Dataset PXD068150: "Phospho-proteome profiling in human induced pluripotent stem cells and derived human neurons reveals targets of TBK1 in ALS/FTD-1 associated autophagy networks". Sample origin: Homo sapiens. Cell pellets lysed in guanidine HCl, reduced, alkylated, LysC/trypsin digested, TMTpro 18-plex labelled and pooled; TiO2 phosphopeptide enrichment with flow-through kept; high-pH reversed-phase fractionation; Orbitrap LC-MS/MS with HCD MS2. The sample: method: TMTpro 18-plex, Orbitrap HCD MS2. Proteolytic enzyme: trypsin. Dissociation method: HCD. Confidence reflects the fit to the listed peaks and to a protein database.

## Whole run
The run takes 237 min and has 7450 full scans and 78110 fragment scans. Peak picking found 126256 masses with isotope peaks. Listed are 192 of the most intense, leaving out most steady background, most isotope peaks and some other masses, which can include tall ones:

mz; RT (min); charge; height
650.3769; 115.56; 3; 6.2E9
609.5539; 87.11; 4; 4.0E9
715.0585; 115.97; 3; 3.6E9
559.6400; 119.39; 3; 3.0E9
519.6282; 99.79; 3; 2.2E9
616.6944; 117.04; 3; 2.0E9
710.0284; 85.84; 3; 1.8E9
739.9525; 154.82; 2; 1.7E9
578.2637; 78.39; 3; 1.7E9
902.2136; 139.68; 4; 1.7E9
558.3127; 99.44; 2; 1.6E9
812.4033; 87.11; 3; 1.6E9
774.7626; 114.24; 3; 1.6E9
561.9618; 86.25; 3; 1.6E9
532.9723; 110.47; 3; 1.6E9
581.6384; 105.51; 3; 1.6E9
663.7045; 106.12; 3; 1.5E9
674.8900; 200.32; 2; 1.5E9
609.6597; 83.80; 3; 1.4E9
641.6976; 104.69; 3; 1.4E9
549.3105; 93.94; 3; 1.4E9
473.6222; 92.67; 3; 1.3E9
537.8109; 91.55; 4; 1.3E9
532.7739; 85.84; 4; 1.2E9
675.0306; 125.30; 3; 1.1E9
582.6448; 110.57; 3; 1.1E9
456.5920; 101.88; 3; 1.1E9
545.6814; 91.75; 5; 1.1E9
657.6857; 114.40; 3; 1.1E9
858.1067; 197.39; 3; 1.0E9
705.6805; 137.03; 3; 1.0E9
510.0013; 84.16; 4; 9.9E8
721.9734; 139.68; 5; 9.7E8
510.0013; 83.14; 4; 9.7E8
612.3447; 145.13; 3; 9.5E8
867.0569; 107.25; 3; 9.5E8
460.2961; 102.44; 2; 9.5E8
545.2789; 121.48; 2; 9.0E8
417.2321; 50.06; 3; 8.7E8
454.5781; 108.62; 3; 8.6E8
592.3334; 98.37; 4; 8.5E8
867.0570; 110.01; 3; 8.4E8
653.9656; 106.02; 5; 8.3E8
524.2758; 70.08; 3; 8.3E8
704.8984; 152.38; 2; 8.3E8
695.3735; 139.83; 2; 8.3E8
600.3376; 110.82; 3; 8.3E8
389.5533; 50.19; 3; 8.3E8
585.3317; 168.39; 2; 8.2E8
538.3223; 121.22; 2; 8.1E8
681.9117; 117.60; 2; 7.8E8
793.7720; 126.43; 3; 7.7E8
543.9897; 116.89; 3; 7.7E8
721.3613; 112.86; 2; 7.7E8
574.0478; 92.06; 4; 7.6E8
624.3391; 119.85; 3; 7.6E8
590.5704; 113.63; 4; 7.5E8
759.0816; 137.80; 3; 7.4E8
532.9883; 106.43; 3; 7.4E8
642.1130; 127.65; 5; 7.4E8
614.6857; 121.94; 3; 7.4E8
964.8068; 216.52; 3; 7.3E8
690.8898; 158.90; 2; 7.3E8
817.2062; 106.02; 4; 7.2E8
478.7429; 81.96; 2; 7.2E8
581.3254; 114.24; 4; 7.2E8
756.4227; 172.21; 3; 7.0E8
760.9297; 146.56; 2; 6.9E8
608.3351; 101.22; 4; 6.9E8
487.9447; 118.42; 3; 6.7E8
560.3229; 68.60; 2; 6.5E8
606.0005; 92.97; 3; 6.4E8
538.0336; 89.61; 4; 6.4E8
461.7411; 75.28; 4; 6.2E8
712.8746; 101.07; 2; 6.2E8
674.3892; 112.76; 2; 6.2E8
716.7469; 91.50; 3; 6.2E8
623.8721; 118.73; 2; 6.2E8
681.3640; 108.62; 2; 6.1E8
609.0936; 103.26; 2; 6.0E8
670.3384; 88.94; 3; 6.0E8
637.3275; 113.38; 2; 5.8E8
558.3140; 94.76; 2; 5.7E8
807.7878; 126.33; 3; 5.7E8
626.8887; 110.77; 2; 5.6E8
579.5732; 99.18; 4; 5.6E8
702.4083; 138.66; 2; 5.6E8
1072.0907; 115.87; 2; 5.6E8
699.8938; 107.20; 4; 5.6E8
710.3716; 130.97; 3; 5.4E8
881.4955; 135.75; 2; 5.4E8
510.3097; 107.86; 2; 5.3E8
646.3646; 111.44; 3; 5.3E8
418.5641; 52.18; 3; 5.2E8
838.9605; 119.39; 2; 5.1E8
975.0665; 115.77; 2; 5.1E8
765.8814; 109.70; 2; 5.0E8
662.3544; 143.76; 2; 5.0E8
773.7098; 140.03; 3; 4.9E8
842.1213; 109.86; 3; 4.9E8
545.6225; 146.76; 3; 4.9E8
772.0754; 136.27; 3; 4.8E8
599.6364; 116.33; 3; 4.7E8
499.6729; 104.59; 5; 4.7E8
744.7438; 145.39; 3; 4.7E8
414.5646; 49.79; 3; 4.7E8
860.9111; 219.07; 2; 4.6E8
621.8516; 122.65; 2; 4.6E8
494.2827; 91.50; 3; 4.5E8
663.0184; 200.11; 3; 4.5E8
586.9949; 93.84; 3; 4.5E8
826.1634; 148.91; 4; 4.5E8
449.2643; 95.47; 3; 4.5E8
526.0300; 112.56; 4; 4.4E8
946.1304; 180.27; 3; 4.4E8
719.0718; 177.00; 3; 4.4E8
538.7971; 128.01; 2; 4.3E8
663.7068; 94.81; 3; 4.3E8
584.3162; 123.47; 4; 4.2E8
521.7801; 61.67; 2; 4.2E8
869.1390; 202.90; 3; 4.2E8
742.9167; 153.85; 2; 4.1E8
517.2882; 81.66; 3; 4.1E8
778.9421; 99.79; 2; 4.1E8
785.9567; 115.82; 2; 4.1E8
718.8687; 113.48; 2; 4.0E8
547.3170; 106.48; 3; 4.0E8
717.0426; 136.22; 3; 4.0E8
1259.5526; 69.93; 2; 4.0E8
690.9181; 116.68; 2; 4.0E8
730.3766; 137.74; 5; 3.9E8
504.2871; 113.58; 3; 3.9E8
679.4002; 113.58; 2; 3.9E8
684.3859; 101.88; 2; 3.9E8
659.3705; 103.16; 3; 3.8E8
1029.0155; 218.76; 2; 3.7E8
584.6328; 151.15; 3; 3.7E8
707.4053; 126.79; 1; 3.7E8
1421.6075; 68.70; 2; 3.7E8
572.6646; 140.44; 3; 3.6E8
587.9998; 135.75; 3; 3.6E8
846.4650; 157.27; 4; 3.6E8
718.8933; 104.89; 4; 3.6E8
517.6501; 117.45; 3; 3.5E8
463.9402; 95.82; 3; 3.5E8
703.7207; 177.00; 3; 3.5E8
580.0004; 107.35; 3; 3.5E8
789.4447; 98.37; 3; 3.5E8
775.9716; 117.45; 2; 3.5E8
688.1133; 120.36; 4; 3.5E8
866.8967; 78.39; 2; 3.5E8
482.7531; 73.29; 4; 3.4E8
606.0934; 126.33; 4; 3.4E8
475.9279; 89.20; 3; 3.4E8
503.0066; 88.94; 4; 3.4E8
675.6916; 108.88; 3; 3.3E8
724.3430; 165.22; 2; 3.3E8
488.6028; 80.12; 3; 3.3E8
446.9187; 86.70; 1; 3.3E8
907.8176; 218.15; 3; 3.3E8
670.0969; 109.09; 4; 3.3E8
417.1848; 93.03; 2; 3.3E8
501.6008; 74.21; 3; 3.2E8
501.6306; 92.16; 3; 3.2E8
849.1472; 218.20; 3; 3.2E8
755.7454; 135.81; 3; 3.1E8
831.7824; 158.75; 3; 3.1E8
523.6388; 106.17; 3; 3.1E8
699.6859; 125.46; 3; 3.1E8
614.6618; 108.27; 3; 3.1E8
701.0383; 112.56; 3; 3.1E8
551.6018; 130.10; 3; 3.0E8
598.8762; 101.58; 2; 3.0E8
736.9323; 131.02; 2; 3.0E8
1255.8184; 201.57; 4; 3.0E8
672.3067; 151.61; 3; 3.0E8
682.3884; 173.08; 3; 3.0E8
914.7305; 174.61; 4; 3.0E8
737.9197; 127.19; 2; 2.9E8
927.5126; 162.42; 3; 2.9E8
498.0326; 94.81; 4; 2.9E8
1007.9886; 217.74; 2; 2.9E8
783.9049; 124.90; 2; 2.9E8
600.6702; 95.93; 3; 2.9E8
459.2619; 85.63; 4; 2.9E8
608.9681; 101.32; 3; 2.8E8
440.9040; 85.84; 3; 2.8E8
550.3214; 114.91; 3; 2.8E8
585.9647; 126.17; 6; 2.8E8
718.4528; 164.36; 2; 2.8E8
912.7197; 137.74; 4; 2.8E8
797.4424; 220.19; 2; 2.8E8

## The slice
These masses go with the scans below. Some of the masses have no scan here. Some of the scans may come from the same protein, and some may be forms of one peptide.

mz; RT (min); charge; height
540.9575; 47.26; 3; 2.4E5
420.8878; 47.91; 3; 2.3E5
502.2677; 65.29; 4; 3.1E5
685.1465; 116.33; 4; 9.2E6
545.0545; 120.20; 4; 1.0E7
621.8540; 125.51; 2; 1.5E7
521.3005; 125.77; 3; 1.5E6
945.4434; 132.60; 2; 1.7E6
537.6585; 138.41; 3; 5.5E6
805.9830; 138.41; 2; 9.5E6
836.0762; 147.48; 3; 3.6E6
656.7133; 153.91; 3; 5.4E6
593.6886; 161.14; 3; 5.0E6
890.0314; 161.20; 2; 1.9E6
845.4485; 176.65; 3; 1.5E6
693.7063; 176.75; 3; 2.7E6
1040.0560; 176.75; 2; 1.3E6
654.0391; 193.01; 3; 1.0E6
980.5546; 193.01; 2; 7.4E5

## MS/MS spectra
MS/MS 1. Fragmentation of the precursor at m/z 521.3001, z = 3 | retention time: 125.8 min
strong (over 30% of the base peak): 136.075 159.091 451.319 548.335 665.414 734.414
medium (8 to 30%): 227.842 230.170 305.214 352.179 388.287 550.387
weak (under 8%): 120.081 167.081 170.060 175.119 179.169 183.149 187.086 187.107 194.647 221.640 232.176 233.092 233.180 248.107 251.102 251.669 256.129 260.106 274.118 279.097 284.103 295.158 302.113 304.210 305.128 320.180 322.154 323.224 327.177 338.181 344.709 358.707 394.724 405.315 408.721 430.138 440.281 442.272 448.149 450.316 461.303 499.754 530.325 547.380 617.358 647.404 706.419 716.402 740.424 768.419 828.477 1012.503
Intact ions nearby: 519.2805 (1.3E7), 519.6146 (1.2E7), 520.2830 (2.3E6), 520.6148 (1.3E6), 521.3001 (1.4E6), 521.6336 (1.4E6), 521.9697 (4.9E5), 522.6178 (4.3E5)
Rank 1: K(tmtpro)DWYDVK(tmtpro)
Confidence in the match: leaning
Interpreted peaks:
- 136.075: Imm-Y
- 159.091: Imm-W
- 251.102: internal-YD-CO
- 274.118: internal-DW-CO
- 279.097: internal-YD
- 302.113: internal-DW
- 305.214: tag ion
- 358.707: b(3)-H2O++
- 405.315: a(1)
- 451.319: y(1)
- 530.325: b(2)-H2O
- 548.335: b(2)
- 550.387: y(2)
- 647.404: y(3)-H2O
- 665.414: y(3)
- 706.419: a(3)
- 716.402: b(3)-H2O
- 734.414: b(3)
- 828.477: y(4)
- 1012.503: b(5)

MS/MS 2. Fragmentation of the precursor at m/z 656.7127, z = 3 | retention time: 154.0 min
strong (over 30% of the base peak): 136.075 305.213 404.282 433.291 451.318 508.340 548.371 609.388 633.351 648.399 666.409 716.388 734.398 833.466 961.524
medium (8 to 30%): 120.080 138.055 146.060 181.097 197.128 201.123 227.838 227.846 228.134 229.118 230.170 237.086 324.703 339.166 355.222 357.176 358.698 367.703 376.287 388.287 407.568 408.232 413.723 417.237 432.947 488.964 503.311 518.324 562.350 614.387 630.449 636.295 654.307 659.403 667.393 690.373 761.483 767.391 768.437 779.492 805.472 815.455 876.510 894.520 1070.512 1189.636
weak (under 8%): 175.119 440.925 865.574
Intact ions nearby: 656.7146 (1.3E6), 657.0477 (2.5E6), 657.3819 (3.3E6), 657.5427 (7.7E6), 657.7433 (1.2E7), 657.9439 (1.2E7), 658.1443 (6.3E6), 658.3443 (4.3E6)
Rank 1: (tmtpro)-VNDTVQIDLGTGK(tmtpro)
Confidence in the match: confident
Interpreted peaks:
- 201.123: internal-TV
- 228.134: internal-VQ
- 229.118: internal-ID
- 305.213: tag ion
- 324.703: y(4)-H2O++
- 357.176: internal-QID
- 376.287: a(1)
- 404.282: b(1)
- 451.318: y(1)
- 508.340: y(2)
- 518.324: b(2)
- 609.388: y(3)
- 633.351: b(3)
- 648.399: y(4)-H2O
- 666.409: y(4)
- 716.388: b(4)-H2O
- 734.398: b(4)
- 761.483: y(5)-H2O
- 779.492: y(5)
- 805.472: a(5)
- 815.455: b(5)-H2O
- 833.466: b(5)
- 876.510: y(6)-H2O
- 894.520: y(6)
- 961.524: b(6)
- 1189.636: b(8)
Likely interfering peptide: (tmtpro)-DM(ox)SLYASLTSEK(tmtpro), charge 3, m/z 657.02; its peaks: b(3) 654.307, y(3) 667.393, b(4) 767.391, y(4) 768.437

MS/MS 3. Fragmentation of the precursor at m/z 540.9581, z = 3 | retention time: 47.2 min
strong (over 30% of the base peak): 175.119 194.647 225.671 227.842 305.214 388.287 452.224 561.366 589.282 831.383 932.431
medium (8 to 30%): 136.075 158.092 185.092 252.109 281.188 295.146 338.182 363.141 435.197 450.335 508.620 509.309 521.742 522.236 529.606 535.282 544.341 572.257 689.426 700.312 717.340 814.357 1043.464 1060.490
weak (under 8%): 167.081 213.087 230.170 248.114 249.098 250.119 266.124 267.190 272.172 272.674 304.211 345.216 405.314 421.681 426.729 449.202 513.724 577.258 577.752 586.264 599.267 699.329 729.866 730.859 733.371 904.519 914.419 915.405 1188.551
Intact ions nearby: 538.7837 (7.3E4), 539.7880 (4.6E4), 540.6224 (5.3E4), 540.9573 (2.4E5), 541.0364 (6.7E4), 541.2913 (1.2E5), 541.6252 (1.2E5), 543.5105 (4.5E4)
Rank 1: (tmtpro)-KQQTNQHNYR
Confidence in the match: leaning
Lower-ranked matches: K(tmtpro)QQTNQHNYR [doubtful]
Positional isomers that this scan does not fully resolve.
Interpreted peaks for the first candidate:
- 136.075: Imm-Y
- 158.092: y(1)-NH3
- 175.119: y(1)
- 252.109: internal-HN
- 266.124: internal-QH
- 272.674: b(2)-NH3++
- 281.188: b(2)++
- 295.146: y(4)++
- 305.214: tag ion
- 338.182: y(2)
- 345.216: b(3)++
- 405.314: a(1)
- 435.197: y(3)-NH3
- 452.224: y(3)
- 521.742: y(8)-H2O++
- 522.236: y(8)-NH3++
- 535.282: precursor-NH3+++
- 544.341: b(2)-NH3
- 561.366: b(2)
- 572.257: y(4)-NH3
- 586.264: y(9)-NH3++
- 589.282: y(4)
- 689.426: b(3)
- 700.312: y(5)-NH3
- 717.340: y(5)
- 814.357: y(6)-NH3
- 831.383: y(6)
- 904.519: b(5)
- 914.419: y(7)-H2O
- 915.405: y(7)-NH3
- 932.431: y(7)
- 1043.464: y(8)-NH3
- 1060.490: y(8)
- 1188.551: y(9)

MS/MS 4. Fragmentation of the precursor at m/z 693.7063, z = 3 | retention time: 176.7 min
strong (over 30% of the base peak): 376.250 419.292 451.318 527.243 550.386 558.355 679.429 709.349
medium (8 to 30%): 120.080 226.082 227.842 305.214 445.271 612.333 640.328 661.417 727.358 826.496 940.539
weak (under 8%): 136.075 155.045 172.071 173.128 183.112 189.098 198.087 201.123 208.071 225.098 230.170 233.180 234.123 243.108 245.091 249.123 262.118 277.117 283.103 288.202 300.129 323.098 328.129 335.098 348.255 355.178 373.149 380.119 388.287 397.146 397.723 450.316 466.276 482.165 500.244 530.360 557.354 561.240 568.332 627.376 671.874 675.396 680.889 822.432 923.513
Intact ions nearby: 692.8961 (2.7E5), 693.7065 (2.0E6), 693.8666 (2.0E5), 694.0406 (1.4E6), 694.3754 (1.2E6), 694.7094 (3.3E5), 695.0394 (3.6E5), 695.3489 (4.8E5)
Rank 1: (tmtpro)-AC(triox)ISIGNQNFEVK(tmtpro)
Confidence in the match: fairly confident
Interpreted peaks:
- 120.080: Imm-F
- 172.071: internal-GN
- 173.128: internal-IS-CO
- 183.112: internal-IS-H2O
- 201.123: internal-IS
- 234.123: internal-NF-CO
- 243.108: internal-NQ
- 249.123: internal-FE-CO
- 262.118: internal-NF
- 277.117: internal-FE
- 300.129: internal-GNQ
- 305.214: tag ion
- 348.255: a(1)
- 376.250: b(1)
- 451.318: y(1)
- 527.243: b(2)
- 550.386: y(2)
- 612.333: a(3)
- 640.328: b(3)
- 661.417: y(3)-H2O
- 679.429: y(3)
- 709.349: b(4)-H2O
- 727.358: b(4)
- 822.432: b(5)-H2O
- 826.496: y(4)
- 923.513: y(5)-NH3
- 940.539: y(5)

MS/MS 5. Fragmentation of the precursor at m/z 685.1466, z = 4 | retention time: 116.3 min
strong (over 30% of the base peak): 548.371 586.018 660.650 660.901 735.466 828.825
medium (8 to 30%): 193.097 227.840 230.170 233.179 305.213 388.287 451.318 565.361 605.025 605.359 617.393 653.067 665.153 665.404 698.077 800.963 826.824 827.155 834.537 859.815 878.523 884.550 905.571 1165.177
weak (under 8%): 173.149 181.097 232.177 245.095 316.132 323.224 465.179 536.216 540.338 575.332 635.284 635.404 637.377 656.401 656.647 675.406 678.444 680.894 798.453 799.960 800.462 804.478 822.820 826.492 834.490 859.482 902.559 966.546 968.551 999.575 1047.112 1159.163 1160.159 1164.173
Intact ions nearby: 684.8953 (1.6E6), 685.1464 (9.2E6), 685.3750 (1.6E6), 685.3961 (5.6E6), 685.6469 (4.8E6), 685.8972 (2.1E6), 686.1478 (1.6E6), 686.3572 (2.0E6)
Rank 1: (tmtpro)-K(tmtpro)VNEEK(tmtpro)DGPIS(ph)PK(tmtpro)
Confidence in the match: confident
Interpreted peaks:
- 305.213: tag ion
- 451.318: y(1)
- 540.338: b(4)++
- 548.371: y(2)
- 586.018: b(7)+++
- 605.025: b(8)+++
- 605.359: internal-K(tmtpro)DG
- 617.393: y(3)-H3PO4
- 637.377: b(9)+++
- 660.650: precursor-H3PO4++++
- 660.901: precursor-H3PO4++++ iso1
- 680.894: precursor-NH3++++
- 878.523: b(7)++
- 884.550: y(6)-H3PO4
- 999.575: y(7)-H3PO4

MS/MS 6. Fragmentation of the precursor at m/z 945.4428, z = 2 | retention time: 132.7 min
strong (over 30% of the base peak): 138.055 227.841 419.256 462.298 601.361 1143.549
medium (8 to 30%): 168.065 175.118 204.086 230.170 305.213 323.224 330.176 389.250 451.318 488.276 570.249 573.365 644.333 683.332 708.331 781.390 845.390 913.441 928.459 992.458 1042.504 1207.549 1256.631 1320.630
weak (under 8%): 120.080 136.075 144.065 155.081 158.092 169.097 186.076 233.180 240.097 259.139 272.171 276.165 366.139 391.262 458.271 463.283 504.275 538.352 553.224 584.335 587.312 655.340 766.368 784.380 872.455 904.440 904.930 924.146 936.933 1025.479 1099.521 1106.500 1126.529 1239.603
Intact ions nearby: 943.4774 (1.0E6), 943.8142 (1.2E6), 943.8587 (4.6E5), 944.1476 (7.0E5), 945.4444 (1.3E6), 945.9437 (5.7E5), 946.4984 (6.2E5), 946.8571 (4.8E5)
Rank 1: (tmtpro)-NC(triox)LTNFHGM(ox)DLTR
Confidence in the match: fairly confident
Interpreted peaks:
- 120.080: Imm-F
- 158.092: y(1)-NH3
- 175.118: y(1)
- 259.139: y(2)-NH3
- 276.165: y(2)
- 305.213: tag ion
- 389.250: y(3)
- 391.262: a(1)
- 419.256: b(1)
- 504.275: y(4)
- 553.224: b(2)-NH3
- 570.249: b(2)
- 587.312: y(5)-CH4SO
- 644.333: y(6)-CH4SO
- 655.340: a(3)
- 683.332: b(3)
- 708.331: y(6)
- 766.368: b(4)-H2O
- 781.390: y(7)-CH4SO
- 784.380: b(4)
- 845.390: y(7)
- 913.441: precursor-CH4SO++
- 928.459: y(8)-CH4SO
- 936.933: precursor-NH3++
- 992.458: y(8)
- 1042.504: y(9)-CH4SO
- 1106.500: y(9)
- 1143.549: y(10)-CH4SO
- 1207.549: y(10)
- 1256.631: y(11)-CH4SO
- 1320.630: y(11)

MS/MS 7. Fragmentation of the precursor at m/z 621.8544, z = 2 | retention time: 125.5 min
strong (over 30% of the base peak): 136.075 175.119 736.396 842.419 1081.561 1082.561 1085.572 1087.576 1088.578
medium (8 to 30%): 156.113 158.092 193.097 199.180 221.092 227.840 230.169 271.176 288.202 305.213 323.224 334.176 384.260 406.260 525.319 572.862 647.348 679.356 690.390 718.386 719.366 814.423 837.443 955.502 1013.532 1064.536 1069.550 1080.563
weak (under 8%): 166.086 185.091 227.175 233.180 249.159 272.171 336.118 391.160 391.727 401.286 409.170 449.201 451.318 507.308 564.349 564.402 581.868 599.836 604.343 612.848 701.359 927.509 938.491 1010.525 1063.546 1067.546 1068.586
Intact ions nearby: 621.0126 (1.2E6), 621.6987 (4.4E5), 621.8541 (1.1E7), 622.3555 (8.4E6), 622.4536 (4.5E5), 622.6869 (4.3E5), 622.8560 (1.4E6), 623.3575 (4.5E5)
Rank 1: (tmtpro)-TTDGYLLR
Confidence in the match: confident
Interpreted peaks:
- 136.075: Imm-Y
- 158.092: y(1)-NH3
- 175.119: y(1)
- 271.176: y(2)-NH3
- 288.202: y(2)
- 305.213: tag ion
- 334.176: internal-GYL
- 336.118: internal-DGY
- 384.260: y(3)-NH3
- 401.286: y(3)
- 406.260: b(1)
- 449.201: internal-DGYL
- 507.308: b(2)
- 564.349: y(4)
- 604.343: y(5)-NH3
- 612.848: precursor-H2O++
- 679.356: b(4)
- 718.386: y(6)-H2O
- 719.366: y(6)-NH3
- 736.396: y(6)
- 814.423: a(5)
- 837.443: y(7)
- 842.419: b(5)
- 927.509: a(6)
- 955.502: b(6)
- 1068.586: b(7)

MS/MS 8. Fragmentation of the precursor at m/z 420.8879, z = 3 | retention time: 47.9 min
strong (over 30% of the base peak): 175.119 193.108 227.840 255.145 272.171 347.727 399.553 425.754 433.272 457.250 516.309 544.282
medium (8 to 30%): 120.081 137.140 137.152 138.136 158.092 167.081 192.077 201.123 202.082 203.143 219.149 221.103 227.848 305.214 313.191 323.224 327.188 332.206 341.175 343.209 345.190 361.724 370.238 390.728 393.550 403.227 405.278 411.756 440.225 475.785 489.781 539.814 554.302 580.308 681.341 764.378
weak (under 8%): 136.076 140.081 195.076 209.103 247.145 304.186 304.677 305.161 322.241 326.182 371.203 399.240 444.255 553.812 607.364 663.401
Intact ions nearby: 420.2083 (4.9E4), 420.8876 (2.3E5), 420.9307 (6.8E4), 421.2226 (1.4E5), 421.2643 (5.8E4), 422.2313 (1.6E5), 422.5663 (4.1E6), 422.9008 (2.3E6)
Rank 1: (tmtpro)-QM(ox)HSNAPR
Confidence in the match: confident
Interpreted peaks:
- 158.092: y(1)-NH3
- 175.119: y(1)
- 255.145: y(2)-NH3
- 272.171: y(2)
- 305.214: tag ion
- 326.182: y(3)-NH3
- 341.175: y(6)++
- 343.209: y(3)
- 399.553: precursor-CH4SO+++
- 405.278: a(1)
- 433.272: b(1)
- 440.225: y(4)-NH3
- 457.250: y(4)
- 516.309: b(2)-CH4SO
- 544.282: y(5)
- 580.308: b(2)
- 681.341: y(6)
- 764.378: y(7)-CH4SO

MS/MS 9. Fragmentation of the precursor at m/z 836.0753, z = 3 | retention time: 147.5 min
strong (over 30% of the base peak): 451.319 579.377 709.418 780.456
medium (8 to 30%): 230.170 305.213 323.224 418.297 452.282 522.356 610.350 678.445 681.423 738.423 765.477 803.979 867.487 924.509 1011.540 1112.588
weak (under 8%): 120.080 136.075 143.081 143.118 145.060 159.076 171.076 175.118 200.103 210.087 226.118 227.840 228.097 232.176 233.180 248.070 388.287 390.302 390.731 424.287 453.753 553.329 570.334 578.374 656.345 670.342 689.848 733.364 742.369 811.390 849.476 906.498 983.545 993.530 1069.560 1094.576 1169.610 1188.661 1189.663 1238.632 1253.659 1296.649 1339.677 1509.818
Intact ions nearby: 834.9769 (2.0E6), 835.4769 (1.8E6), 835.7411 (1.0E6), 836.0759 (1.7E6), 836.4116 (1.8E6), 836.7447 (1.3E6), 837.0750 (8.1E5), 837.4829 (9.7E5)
Rank 1: (tmtpro)-FTGVASGSTGS(ph)TGSC(cam)SVGAK(tmtpro)
Confidence in the match: fairly confident
Lower-ranked matches: (tmtpro)-FTGVASGSTGST(ph)GSC(cam)SVGAK(tmtpro) [doubtful]
Positional isomers that this scan does not fully resolve.
Interpreted peaks for the first candidate:
- 120.080: Imm-F
- 145.060: internal-SG
- 159.076: internal-TG
- 248.070: internal-SC(cam)
- 305.213: tag ion
- 424.287: a(1)
- 451.319: y(1)
- 452.282: b(1)
- 522.356: y(2)
- 553.329: b(2)
- 579.377: y(3)
- 610.350: b(3)
- 678.445: y(4)
- 681.423: a(4)
- 709.418: b(4)
- 765.477: y(5)
- 780.456: b(5)
- 849.476: b(6)-H2O
- 867.487: b(6)
- 906.498: b(7)-H2O
- 924.509: b(7)
- 983.545: a(8)
- 993.530: b(8)-H2O
- 1011.540: b(8)
- 1069.560: y(8)
- 1094.576: b(9)-H2O
- 1112.588: b(9)
- 1169.610: b(10)
- 1238.632: b(11)-H3PO4
- 1296.649: y(11)-H3PO4
- 1339.677: b(12)-H3PO4

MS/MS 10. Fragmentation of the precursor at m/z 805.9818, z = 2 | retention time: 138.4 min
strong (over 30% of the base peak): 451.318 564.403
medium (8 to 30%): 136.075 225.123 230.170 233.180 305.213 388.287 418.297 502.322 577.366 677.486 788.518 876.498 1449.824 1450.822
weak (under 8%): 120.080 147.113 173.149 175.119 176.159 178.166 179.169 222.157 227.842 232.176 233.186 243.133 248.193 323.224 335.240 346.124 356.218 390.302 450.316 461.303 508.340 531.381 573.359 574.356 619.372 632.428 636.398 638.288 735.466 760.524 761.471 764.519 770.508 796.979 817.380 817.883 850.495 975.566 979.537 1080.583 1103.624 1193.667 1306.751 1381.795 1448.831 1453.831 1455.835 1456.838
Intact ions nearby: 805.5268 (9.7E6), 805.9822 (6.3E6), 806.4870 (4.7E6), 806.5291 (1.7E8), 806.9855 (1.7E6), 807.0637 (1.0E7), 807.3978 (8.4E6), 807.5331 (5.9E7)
Rank 1: (tmtpro)-LITEDVQGK(tmtpro)
Confidence in the match: confident
Interpreted peaks:
- 305.213: tag ion
- 346.124: internal-TED
- 390.302: a(1)
- 418.297: b(1)
- 451.318: y(1)
- 508.340: y(2)
- 531.381: b(2)
- 619.372: y(3)-NH3
- 632.428: b(3)
- 636.398: y(3)
- 735.466: y(4)
- 761.471: b(4)
- 796.979: precursor-H2O++
- 850.495: y(5)
- 876.498: b(5)
- 975.566: b(6)
- 979.537: y(6)
- 1080.583: y(7)
- 1103.624: b(7)
- 1193.667: y(8)

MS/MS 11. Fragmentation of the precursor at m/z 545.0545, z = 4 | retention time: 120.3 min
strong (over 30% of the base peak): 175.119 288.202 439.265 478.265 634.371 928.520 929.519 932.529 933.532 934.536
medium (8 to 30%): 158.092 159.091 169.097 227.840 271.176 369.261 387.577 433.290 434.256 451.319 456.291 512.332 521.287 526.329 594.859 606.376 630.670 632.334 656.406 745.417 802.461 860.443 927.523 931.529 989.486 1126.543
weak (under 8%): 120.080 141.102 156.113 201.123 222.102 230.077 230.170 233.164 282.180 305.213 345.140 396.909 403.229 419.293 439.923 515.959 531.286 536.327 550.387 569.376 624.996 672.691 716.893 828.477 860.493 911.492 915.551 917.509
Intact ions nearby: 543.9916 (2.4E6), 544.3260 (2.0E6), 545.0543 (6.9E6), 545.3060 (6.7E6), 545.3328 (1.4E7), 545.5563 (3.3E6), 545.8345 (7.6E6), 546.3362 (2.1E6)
Rank 1: (tmtpro)-K(tmtpro)QWHEDITQDLR
Confidence in the match: confident
Interpreted peaks:
- 158.092: y(1)-NH3
- 159.091: Imm-W
- 175.119: y(1)
- 271.176: y(2)-NH3
- 288.202: y(2)
- 305.213: tag ion
- 345.140: internal-TQD
- 369.261: b(1)++
- 396.909: b(4)+++
- 403.229: y(3)
- 433.290: b(2)++
- 439.923: b(5)+++
- 478.265: b(6)+++
- 515.959: b(7)+++
- 526.329: b(3)++
- 531.286: y(4)
- 594.859: b(4)++
- 630.670: b(10)+++
- 632.334: y(5)
- 716.893: b(6)++
- 745.417: y(6)
- 860.443: y(7)
- 989.486: y(8)
- 1126.543: y(9)

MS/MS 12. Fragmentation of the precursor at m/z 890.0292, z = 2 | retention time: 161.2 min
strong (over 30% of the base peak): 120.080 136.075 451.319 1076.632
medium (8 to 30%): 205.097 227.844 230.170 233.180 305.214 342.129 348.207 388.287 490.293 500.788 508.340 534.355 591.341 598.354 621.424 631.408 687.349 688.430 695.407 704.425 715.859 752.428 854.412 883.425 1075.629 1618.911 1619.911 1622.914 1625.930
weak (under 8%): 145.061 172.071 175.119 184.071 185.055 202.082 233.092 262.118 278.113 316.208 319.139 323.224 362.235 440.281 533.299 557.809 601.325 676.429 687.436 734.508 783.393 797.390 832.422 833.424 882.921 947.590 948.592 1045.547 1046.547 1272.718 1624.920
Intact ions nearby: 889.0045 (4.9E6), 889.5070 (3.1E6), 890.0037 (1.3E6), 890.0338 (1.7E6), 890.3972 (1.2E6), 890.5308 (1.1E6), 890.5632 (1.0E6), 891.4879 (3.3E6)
Rank 1: (tmtpro)-GQTIPEDILGK(tmtpro)
Confidence in the match: confident
Interpreted peaks:
- 305.214: tag ion
- 362.235: b(1)
- 451.319: y(1)
- 490.293: b(2)
- 508.340: y(2)
- 591.341: b(3)
- 621.424: y(3)
- 676.429: a(4)
- 704.425: b(4)
- 734.508: y(4)
- 1045.547: b(7)
- 1075.629: y(7)

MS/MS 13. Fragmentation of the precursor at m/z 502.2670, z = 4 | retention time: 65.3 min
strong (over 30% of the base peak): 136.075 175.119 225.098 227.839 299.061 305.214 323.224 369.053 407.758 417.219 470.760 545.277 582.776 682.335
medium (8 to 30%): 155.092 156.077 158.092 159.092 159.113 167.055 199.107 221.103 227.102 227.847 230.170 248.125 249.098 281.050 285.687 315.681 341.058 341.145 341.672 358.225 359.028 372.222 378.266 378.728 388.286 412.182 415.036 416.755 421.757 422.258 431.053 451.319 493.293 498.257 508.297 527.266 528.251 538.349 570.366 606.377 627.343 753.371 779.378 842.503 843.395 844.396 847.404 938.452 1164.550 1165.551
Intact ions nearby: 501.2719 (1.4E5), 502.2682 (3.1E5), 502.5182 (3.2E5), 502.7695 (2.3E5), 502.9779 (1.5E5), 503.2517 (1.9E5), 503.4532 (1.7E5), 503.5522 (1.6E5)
Rank 1: (tmtpro)-HSTIVPENAAHQGANR
Confidence in the match: confident
Interpreted peaks:
- 158.092: y(1)-NH3
- 175.119: y(1)
- 305.214: tag ion
- 315.681: b(3)++
- 341.145: internal-PEN
- 341.672: y(6)++
- 372.222: b(4)++
- 412.182: internal-PENA
- 417.219: y(4)
- 421.757: b(5)++
- 422.258: b(5)++ iso1
- 528.251: y(5)-NH3
- 545.277: y(5)
- 582.776: y(11)++
- 627.343: b(9)++
- 682.335: y(6)
- 753.371: y(7)
- 842.503: b(5)
- 938.452: y(9)
- 1164.550: y(11)
- 1165.551: y(11) iso1

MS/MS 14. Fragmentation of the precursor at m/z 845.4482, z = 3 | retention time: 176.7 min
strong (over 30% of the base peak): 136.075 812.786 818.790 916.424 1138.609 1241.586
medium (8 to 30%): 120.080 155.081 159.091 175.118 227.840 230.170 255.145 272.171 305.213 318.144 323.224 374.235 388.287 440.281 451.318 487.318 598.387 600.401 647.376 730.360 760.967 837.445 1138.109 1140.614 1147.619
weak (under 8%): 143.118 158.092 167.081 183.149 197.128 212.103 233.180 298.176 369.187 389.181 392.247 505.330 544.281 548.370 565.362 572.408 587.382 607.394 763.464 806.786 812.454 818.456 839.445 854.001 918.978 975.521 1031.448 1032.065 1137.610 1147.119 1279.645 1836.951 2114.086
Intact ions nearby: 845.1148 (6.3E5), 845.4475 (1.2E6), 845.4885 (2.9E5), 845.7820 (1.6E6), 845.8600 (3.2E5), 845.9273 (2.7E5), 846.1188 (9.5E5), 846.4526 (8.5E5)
Rank 1: (tmtpro)-S(ph)LIYK(tmtpro)PLDGEWGTNPR
Confidence in the match: confident
Interpreted peaks:
- 136.075: Imm-Y
- 158.092: y(1)-NH3
- 159.091: Imm-W
- 175.118: y(1)
- 212.103: internal-NP
- 255.145: y(2)-NH3
- 272.171: y(2)
- 305.213: tag ion
- 369.187: y(3)-NH3
- 487.318: b(2)-H3PO4
- 544.281: y(5)
- 598.387: b(5)-H3PO4++
- 600.401: b(3)-H3PO4
- 647.376: b(5)++
- 730.360: y(6)
- 760.967: b(8)-H3PO4++
- 763.464: b(4)-H3PO4
- 812.786: precursor-H3PO4+++
- 837.445: y(12)++
- 839.445: precursor-H2O+++
- 854.001: b(10)-H3PO4++
- 916.424: y(8)
- 918.978: y(13)++
- 975.521: y(14)++
- 1031.448: y(9)
- 1032.065: y(15)++
- 1241.586: y(11)
- 1836.951: y(13)

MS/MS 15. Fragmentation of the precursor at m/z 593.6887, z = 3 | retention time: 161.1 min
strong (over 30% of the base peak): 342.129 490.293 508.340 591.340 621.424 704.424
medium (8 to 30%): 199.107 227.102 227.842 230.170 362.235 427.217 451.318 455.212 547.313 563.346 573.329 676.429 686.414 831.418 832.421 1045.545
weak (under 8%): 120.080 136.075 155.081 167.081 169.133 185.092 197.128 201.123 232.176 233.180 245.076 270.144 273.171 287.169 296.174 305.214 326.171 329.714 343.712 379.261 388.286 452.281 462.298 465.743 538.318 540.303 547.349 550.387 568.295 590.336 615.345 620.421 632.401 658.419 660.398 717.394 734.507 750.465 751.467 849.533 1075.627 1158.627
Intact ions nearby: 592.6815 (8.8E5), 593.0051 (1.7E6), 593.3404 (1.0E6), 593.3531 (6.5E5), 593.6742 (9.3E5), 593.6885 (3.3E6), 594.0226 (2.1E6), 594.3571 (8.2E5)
Same neutral mass as scan 12, at another charge and at about the same time. The peaks in common include scan 12's b(3), b(4), b(7), y(1), y(2), y(3), y(4) and y(7).
Rank 1: (tmtpro)-GQTIPEDILGK(tmtpro)
Confidence in the match: confident
Interpreted peaks:
- 199.107: internal-PE-CO
- 227.102: internal-PE
- 245.076: internal-ED
- 305.214: tag ion
- 342.129: internal-PED
- 362.235: b(1)
- 451.318: y(1)
- 455.212: internal-IPED
- 462.298: a(2)
- 490.293: b(2)
- 508.340: y(2)
- 538.318: y(7)++
- 563.346: a(3)
- 568.295: internal-PEDIL
- 573.329: b(3)-H2O
- 591.340: b(3)
- 621.424: y(3)
- 676.429: a(4)
- 686.414: b(4)-H2O
- 704.424: b(4)
- 734.507: y(4)
- 849.533: y(5)
- 1045.545: b(7)
- 1075.627: y(7)
- 1158.627: b(8)

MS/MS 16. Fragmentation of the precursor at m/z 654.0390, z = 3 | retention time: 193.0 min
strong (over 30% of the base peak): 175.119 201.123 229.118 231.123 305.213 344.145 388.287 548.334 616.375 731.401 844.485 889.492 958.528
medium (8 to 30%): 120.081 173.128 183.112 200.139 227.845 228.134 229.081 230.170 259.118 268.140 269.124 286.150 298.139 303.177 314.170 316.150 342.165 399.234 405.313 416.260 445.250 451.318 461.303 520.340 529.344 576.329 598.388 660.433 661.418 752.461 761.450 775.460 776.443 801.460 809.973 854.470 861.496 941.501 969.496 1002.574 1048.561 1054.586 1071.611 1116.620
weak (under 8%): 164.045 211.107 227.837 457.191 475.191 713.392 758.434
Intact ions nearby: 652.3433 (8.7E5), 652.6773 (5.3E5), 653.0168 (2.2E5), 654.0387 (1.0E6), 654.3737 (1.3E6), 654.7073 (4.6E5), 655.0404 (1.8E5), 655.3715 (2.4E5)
Rank 1: (ac)-ADLDK(tmtpro)LNIDSIIQR
Confidence in the match: confident
Interpreted peaks:
- 173.128: internal-SI-CO
- 175.119: y(1)
- 183.112: internal-SI-H2O
- 200.139: internal-LN-CO
- 201.123: internal-SI
- 228.134: internal-LN
- 229.081: b(2)
- 229.118: internal-DL
- 286.150: y(2)-NH3
- 298.139: internal-IDS-H2O
- 303.177: y(2)
- 305.213: tag ion
- 314.170: a(3)
- 316.150: internal-IDS
- 342.165: b(3)
- 344.145: internal-DLD
- 399.234: y(3)-NH3
- 416.260: y(3)
- 445.250: b(5)++
- 457.191: b(4)
- 520.340: internal-DK(tmtpro)-CO
- 529.344: y(4)
- 548.334: internal-DK(tmtpro)
- 616.375: y(5)
- 660.433: internal-K(tmtpro)LN
- 661.418: internal-LDK(tmtpro)
- 713.392: y(6)-H2O
- 731.401: y(6)
- 752.461: y(10)++
- 775.460: internal-DK(tmtpro)LN
- 776.443: internal-DLDK(tmtpro)
- 801.460: y(11)-NH3++
- 809.973: y(11)++
- 844.485: y(7)
- 861.496: a(5)
- 889.492: b(5)
- 941.501: y(8)-NH3
- 958.528: y(8)
- 1002.574: b(6)
- 1054.586: y(9)-NH3
- 1071.611: y(9)
- 1116.620: b(7)

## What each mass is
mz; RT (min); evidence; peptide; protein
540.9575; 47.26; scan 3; (tmtpro)-KQQTNQHNYR (site uncertain); PHIP
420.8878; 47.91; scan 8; (tmtpro)-QM(ox)HSNAPR; PHIP
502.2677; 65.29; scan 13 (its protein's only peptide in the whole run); (tmtpro)-HSTIVPENAAHQGANR; DICER1 (rests on one peptide)
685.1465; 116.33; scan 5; (tmtpro)-K(tmtpro)VNEEK(tmtpro)DGPIS(ph)PK(tmtpro); PHIP
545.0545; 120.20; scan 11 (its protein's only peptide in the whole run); (tmtpro)-K(tmtpro)QWHEDITQDLR; EP300 (rests on one peptide)
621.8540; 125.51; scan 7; (tmtpro)-TTDGYLLR; RPS3A
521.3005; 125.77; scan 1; K(tmtpro)DWYDVK(tmtpro) (uncertain); RPS3A, if the peptide is right
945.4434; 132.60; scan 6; (tmtpro)-NC(triox)LTNFHGM(ox)DLTR; RPS3A
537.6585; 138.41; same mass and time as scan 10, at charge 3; (tmtpro)-LITEDVQGK(tmtpro); RPS3A
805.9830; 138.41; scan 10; (tmtpro)-LITEDVQGK(tmtpro); RPS3A
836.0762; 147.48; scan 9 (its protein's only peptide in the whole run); (tmtpro)-FTGVASGSTGS(ph)TGSC(cam)SVGAK(tmtpro) (site uncertain); TLK1 (rests on one peptide)
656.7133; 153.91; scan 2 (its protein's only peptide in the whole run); (tmtpro)-VNDTVQIDLGTGK(tmtpro); RPS4Y1 (or a close relative) (rests on one peptide)
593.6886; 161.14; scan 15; (tmtpro)-GQTIPEDILGK(tmtpro); MAP2K6
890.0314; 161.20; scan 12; (tmtpro)-GQTIPEDILGK(tmtpro); MAP2K6
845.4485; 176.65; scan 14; (tmtpro)-S(ph)LIYK(tmtpro)PLDGEWGTNPR; PHIP
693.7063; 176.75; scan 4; (tmtpro)-AC(triox)ISIGNQNFEVK(tmtpro); MAP2K6
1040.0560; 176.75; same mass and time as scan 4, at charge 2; (tmtpro)-AC(triox)ISIGNQNFEVK(tmtpro); MAP2K6
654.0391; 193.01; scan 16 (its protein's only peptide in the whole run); (ac)-ADLDK(tmtpro)LNIDSIIQR; PPP1CC (rests on one peptide)
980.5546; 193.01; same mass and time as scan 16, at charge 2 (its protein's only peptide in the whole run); (ac)-ADLDK(tmtpro)LNIDSIIQR; PPP1CC (rests on one peptide)

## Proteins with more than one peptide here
- Scans 3, 5, 8 and 14: 4 peptides of PH-interacting protein (PHIP, Q8WWQ0). These scans cover residues 700-707, 788-797, 901-913 and 1146-1161 of its 1821 residues.
- Scans 4, 12 and 15: 2 peptides of Dual specificity mitogen-activated protein kinase kinase 6 (MAP2K6, P52564). These scans cover residues 37-49 and 147-157 of its 334 residues.
- Scans 6, 7 and 10: 3 peptides of Small ribosomal subunit protein eS1 (RPS3A, P61247). These scans cover residues 86-107 and 129-136 of its 264 residues. Scan 1 may belong here too.